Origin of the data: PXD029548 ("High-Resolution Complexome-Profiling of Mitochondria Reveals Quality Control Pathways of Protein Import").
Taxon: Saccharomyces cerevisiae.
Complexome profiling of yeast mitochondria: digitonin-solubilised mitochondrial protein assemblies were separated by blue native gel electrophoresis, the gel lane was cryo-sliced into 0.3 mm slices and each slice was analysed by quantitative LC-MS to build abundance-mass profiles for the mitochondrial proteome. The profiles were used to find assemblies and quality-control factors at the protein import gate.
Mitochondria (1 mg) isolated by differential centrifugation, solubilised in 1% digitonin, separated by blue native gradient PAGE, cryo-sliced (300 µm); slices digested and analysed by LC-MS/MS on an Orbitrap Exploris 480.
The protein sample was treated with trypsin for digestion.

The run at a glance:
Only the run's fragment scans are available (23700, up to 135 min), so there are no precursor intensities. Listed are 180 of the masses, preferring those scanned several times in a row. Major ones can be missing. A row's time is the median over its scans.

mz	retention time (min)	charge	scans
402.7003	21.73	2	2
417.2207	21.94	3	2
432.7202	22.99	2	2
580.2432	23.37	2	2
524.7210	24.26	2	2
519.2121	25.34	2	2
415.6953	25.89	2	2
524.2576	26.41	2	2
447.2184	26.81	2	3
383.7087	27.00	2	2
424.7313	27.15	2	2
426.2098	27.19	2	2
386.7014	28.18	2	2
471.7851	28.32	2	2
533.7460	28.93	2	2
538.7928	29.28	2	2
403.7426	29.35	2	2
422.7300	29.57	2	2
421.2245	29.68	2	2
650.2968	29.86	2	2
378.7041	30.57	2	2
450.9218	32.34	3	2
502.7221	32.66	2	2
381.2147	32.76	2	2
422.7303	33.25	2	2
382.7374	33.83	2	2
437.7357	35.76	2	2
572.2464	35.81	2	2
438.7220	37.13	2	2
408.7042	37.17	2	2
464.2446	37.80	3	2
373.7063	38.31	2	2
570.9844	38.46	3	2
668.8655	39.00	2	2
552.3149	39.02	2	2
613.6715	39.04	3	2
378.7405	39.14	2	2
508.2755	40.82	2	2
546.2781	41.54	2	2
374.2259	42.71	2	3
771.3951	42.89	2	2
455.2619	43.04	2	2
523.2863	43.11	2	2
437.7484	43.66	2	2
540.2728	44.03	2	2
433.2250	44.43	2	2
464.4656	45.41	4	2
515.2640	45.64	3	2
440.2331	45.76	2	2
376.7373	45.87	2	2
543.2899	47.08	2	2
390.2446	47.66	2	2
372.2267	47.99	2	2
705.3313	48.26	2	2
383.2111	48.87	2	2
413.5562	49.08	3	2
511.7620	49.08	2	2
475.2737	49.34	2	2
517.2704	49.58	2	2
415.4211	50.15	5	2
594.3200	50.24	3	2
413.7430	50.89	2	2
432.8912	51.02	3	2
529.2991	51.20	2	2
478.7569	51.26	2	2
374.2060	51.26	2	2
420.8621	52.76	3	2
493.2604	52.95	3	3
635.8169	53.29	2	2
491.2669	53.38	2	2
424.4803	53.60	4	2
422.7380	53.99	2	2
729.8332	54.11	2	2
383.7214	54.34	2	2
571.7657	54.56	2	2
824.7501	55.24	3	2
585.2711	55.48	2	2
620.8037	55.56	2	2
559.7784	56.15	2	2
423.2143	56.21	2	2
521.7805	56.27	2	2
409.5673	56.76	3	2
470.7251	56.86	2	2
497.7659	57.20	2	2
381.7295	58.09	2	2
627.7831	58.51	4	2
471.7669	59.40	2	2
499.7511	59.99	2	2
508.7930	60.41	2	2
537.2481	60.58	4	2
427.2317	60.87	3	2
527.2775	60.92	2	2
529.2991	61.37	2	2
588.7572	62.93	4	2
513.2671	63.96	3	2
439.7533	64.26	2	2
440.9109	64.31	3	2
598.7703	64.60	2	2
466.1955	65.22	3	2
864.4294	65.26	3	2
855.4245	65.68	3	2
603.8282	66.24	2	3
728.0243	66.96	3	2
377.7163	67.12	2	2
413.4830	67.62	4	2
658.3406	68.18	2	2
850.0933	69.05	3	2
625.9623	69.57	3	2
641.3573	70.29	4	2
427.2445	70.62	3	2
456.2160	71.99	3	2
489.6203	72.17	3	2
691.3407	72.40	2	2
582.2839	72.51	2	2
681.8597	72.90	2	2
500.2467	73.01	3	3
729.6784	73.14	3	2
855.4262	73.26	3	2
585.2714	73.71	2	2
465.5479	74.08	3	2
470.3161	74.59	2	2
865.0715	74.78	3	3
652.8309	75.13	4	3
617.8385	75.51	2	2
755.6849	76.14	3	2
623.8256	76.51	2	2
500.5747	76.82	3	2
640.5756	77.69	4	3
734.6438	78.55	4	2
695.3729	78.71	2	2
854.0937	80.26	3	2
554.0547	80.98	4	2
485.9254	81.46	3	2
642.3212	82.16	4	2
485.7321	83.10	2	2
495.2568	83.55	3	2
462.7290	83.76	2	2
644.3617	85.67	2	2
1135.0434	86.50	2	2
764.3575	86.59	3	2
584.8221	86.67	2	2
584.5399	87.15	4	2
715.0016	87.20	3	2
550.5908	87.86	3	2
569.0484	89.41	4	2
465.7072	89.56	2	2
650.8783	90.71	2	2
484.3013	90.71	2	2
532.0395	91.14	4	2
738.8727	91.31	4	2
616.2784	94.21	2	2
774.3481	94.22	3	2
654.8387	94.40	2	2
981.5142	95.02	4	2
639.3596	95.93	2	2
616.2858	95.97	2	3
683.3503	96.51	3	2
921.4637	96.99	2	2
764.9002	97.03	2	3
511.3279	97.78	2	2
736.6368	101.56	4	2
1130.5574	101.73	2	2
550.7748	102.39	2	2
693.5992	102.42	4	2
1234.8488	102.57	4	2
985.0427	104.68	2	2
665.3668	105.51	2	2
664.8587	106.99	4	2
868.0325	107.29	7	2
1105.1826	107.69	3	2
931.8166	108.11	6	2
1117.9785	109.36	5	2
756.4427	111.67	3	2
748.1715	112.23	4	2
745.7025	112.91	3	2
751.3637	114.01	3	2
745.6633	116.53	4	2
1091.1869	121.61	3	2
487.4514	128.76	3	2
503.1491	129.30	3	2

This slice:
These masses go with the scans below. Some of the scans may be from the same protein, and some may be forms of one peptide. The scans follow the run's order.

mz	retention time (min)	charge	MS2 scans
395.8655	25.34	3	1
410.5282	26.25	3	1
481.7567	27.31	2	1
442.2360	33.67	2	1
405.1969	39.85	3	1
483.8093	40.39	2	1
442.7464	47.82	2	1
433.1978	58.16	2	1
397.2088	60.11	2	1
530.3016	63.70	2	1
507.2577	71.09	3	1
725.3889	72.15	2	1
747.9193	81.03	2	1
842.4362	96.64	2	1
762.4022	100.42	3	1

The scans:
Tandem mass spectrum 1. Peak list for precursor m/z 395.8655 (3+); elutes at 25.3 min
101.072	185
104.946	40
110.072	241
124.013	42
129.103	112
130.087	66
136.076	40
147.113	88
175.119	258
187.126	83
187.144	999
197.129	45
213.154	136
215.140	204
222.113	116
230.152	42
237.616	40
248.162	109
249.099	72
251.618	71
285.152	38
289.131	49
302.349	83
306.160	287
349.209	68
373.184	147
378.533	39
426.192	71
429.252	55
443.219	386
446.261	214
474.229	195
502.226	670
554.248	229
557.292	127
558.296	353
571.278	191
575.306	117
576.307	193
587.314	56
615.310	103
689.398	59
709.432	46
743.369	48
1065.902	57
Annotated peaks:
101.072,immonium Q
110.072,immonium H
175.119,y1
222.113,y3 2+
251.618,b4 2+
289.131,y2-NH3
306.160,y2
373.184,b3
426.192,y3-NH3
443.219,y3
474.229,a4
502.226,b4
554.248,y4-NH3
571.278,y4
587.314,a5
615.310,b5
743.369,b6
Best match: TRDEIQHMR (prob. 99%)

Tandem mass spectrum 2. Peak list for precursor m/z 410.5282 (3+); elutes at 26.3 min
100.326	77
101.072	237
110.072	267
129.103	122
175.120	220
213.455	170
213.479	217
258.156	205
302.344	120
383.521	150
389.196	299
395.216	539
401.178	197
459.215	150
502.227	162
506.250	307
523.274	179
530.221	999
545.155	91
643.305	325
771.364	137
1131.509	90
Annotated peaks:
101.072,immonium Q
110.072,immonium H
175.120,y1
258.156,a2
389.196,p-CH4SO 3+
395.216,y3-CH4SO
401.178,b3
459.215,y3
502.227,a4
523.274,y4-CH4SO
530.221,b4
643.305,b5
771.364,b6
Best match: [+27.9949]-TRDEIQHM[+15.9949]R (prob. 85%)

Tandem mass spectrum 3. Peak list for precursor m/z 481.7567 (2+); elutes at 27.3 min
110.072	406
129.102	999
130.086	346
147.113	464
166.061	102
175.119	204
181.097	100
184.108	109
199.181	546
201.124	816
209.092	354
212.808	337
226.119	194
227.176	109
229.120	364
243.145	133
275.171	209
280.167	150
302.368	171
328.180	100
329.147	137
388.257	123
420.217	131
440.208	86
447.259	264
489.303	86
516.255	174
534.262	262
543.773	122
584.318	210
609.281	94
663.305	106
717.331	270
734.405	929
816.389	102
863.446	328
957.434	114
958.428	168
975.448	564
Annotated peaks:
110.072,immonium H
129.102,y1-H2O
130.086,y1-NH3
147.113,y1
181.097,a2
209.092,b2
280.167,a3
328.180,y6 2+
447.259,y4
516.255,b5
584.318,y5
717.331,b7
816.389,b8
Best match: [-17.0265]-QPVAHSNVK (prob. 90%)
Probable co-eluting peptide: LLNKPTNENSSAR, charge 3, m/z 481.92; its peaks: y1 175.119, b2 227.176, y4 420.217, y5 534.262, y6 663.305, y9 975.448

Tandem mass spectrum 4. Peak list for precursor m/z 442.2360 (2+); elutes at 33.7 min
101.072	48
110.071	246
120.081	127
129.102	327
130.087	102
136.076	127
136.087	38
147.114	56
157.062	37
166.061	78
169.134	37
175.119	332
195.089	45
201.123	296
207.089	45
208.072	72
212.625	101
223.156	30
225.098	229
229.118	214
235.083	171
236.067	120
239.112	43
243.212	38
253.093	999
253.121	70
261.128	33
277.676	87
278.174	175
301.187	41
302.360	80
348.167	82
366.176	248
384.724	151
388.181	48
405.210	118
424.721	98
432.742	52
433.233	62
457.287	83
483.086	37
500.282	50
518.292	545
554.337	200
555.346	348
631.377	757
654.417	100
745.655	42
Annotated peaks:
110.071,immonium H
175.119,y1
225.098,a2
235.083,b2-H2O
253.093,b2
348.167,b3-H2O
366.176,b3
384.724,y6 2+
388.181,y3-NH3
405.210,y3
433.233,p-H2O 2+
500.282,y4-H2O
518.292,y4
631.377,y5
Best match: DHLLTER (prob. 99%)

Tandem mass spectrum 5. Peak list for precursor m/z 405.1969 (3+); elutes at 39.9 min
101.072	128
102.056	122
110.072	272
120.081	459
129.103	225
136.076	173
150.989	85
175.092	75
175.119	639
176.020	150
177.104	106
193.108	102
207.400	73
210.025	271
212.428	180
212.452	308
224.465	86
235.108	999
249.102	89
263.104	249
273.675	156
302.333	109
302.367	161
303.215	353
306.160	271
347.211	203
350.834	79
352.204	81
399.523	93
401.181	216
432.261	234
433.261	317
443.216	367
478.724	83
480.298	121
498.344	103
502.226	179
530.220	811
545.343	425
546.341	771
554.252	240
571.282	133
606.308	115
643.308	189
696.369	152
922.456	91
Relative to scan 2, this peptide measures about 15.99 Da lighter. Shared peaks include that scan's b3, b4, b5 and y1. Moved by the same mass: that scan's y3 to 443.216.
Annotated peaks:
101.072,immonium Q
102.056,a1
110.072,immonium H
175.119,y1
306.160,y2
399.523,p-NH3 3+
401.181,b3
443.216,y3
502.226,a4
530.220,b4
554.252,y4-NH3
571.282,y4
643.308,b5
Best match: [+27.9949]-TRDEIQHMR (prob. 65%); alternatively T[+27.9949]RDEIQHMR (prob. 15%)
Positional isomers that this scan does not fully resolve.

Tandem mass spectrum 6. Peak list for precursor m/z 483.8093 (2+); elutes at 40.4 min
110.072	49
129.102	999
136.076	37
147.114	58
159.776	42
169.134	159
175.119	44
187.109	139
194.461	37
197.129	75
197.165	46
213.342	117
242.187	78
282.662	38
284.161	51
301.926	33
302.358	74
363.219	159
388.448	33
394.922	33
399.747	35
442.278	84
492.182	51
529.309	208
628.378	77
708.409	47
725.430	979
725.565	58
Annotated peaks:
169.134,internal PV-CO
175.119,y1
187.109,internal VS
197.129,internal PV
242.187,b2
284.161,internal PVS
363.219,y7 2+
442.278,y4
529.309,y5
628.378,y6
708.409,y7-NH3
725.430,y7
Best match: LKPVSPGLR (prob. 99%)

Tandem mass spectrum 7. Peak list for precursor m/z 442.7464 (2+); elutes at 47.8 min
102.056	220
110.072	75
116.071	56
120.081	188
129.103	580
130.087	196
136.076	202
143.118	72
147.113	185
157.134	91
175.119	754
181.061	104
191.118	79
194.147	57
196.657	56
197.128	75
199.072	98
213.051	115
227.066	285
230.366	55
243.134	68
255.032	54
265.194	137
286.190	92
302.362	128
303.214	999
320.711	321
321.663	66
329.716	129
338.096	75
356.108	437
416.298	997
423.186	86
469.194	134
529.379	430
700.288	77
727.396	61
Annotated peaks:
102.056,immonium E
175.119,y1
199.072,a2
227.066,b2
243.134,internal EL
265.194,y4 2+
286.190,y2-NH3
303.214,y2
320.711,y5-H2O 2+
329.716,y5 2+
338.096,b3-H2O
356.108,b3
416.298,y3
469.194,b4
529.379,y4
Best match: [-17.0265]-QDELIKR (prob. 99%)

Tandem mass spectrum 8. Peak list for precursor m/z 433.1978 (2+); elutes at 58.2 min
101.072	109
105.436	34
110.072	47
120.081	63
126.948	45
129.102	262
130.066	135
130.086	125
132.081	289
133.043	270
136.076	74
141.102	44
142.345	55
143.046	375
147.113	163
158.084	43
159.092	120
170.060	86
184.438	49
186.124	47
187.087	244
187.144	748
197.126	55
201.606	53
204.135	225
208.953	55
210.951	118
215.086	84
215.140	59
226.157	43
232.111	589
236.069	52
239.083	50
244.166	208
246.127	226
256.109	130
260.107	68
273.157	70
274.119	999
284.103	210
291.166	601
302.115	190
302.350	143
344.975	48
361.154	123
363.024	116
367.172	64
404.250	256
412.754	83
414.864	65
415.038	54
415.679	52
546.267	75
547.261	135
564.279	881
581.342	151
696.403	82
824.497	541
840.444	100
Annotated peaks:
129.102,y1-H2O
130.086,y1-NH3
133.043,immonium C(cam)
147.113,y1
159.092,immonium W
186.124,y2-H2O
204.135,y2
273.157,y3-H2O
274.119,a2
284.103,b2-H2O
291.166,y3
302.115,b2
361.154,internal C[+57.0215]LS
367.172,y6-NH3 2+
404.250,y4
546.267,y5-H2O
547.261,y5-NH3
564.279,y5
Best match: DWC[+57.0215]LSGK (prob. 99%)

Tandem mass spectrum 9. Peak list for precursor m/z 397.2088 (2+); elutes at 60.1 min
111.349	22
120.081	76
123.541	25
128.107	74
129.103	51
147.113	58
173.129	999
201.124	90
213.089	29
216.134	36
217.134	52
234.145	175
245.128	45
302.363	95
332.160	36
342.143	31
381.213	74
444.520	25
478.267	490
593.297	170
Annotated peaks:
120.081,immonium F
129.103,y1-H2O
147.113,y1
173.129,a2
201.124,b2
213.089,internal DP
216.134,y2-H2O
217.134,internal PF-CO
234.145,y2
245.128,internal PF
332.160,internal PFS
381.213,y3
478.267,y4
593.297,y5
Best match: SIDPFSK (prob. 99%)

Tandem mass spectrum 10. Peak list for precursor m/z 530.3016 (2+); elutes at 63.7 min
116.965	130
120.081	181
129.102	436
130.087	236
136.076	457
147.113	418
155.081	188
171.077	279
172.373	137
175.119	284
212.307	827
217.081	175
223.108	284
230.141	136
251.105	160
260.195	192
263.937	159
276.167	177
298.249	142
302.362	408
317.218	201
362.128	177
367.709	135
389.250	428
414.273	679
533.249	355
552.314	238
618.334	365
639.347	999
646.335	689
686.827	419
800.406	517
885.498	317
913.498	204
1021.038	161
Annotated peaks:
129.102,y1-H2O
130.087,y1-NH3
136.076,immonium Y
147.113,y1
260.195,y2
317.218,y3
414.273,y4
533.249,b4
618.334,a5
646.335,b5
800.406,b7
885.498,a8
913.498,b8
Best match: [+27.9949]-RGQYIPGLK (prob. 65%)

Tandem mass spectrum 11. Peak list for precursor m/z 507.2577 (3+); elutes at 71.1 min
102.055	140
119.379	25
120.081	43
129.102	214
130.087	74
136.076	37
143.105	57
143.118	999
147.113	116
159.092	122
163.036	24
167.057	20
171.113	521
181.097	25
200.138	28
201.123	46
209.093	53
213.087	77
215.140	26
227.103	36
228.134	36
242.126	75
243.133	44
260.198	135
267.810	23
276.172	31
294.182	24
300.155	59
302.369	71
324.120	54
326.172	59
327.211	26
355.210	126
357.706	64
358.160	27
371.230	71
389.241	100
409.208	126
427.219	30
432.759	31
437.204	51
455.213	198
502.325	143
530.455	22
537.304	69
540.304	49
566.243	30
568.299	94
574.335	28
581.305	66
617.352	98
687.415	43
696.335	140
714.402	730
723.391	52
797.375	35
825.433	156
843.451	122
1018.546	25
Annotated peaks:
102.055,immonium E
120.081,immonium F
129.102,y1-H2O
130.087,y1-NH3
147.113,y1
159.092,immonium W
242.126,b2
327.211,a3
355.210,b3
537.304,y4
581.305,b5
696.335,b6
723.391,y5
797.375,b7
Best match: [+27.9949]-GRIPEDTWDFKK (prob. 75%)

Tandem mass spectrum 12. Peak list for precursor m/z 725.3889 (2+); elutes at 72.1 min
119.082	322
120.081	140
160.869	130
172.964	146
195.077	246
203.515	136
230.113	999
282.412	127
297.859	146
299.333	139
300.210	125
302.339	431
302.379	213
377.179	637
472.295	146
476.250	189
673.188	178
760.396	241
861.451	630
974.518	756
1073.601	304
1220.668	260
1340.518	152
Annotated peaks:
120.081,immonium F
230.113,b2
377.179,b3
472.295,y4
476.250,b4
760.396,y7
861.451,y8
974.518,y9
1073.601,y10
1220.668,y11
Best match: TQFVLTNSSPSLR (prob. 99%)

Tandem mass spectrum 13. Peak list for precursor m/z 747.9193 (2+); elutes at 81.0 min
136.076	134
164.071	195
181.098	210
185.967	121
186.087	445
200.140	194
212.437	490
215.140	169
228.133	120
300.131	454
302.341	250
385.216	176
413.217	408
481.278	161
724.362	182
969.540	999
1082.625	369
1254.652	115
Annotated peaks:
186.087,b2
200.140,internal NI-CO
228.133,internal NI
300.131,b3
413.217,b4
969.540,y9
1082.625,y10
Best match: NANILPADVQNVVK (prob. 90%)

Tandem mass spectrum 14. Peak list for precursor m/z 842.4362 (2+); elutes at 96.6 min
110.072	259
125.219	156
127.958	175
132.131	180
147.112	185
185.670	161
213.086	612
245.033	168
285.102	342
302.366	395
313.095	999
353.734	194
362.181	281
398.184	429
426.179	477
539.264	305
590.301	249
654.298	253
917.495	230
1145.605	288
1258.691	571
Annotated peaks:
110.072,immonium H
147.112,y1
285.102,a2
313.095,b2
362.181,b3-CH4SO
398.184,a3
426.179,b3
539.264,b4
654.298,b5
917.495,y9
1145.605,y11
1258.691,y12
Best match: [+27.9949]-M[+15.9949]HLIDLGIATEAEVK (prob. 40%)

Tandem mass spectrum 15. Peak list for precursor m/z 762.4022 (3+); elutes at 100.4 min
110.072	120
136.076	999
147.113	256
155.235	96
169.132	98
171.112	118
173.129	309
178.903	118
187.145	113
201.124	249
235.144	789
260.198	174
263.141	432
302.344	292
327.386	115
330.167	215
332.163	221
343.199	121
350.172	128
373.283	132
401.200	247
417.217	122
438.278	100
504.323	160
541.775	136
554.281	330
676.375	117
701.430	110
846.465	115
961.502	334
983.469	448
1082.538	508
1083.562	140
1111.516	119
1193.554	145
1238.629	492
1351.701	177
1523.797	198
Annotated peaks:
110.072,immonium H
136.076,immonium Y
171.112,internal AV
173.129,internal SL-CO
201.124,internal SL
235.144,a2
263.141,b2
330.167,internal SLE
332.163,b3-H2O
343.199,internal AVAT
350.172,b3
417.217,y3
541.775,y9 2+
554.281,y4
983.469,y8
1082.538,y9
1238.629,y11
1351.701,y12
1523.797,y14
Best match: YVSLEAVATIGVVSNIDHQNR (prob. 90%)

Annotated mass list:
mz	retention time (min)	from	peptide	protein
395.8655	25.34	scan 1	TRDEIQHMR	PDA1
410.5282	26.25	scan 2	[+27.9949]-TRDEIQHM[+15.9949]R	PDA1
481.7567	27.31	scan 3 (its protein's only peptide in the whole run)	[-17.0265]-QPVAHSNVK	MTF2 (rests on one peptide)
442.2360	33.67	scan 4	DHLLTER	GEP7
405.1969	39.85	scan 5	[+27.9949]-TRDEIQHMR (uncertain)	PDA1, if the peptide is right
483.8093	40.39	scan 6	LKPVSPGLR	RML2
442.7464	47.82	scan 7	[-17.0265]-QDELIKR	RML2
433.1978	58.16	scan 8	DWC[+57.0215]LSGK	PDA1
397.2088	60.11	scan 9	SIDPFSK	GEP7
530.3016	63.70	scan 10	[+27.9949]-RGQYIPGLK (uncertain)	PDA1, if the peptide is right
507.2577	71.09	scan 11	[+27.9949]-GRIPEDTWDFKK (uncertain)	PDA1, if the peptide is right
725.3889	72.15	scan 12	TQFVLTNSSPSLR	a variant or close relative of GEP7
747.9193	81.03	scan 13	NANILPADVQNVVK	GEP7
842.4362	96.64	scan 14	[+27.9949]-M[+15.9949]HLIDLGIATEAEVK (only a guess)	PDA1, if the peptide is right
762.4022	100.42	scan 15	YVSLEAVATIGVVSNIDHQNR	RML2

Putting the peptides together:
- Scans 1, 2 and 8: 2 peptides of Pyruvate dehydrogenase E1 component subunit alpha, mitochondrial (PDA1, P16387). These scans cover residues 291-297 and 323-331 of its 420 residues. Scans 5, 10, 11 and 14 may belong here too.
- Scans 4, 9, 12 and 13: 4 peptides of Genetic interactor of prohibitin 7, mitochondrial (GEP7, P53171) or of its close relatives.
- Scans 6, 7 and 15: 3 peptides of Large ribosomal subunit protein uL2m (RML2, P32611). These scans cover residues 76-82, 96-104 and 296-316 of its 393 residues.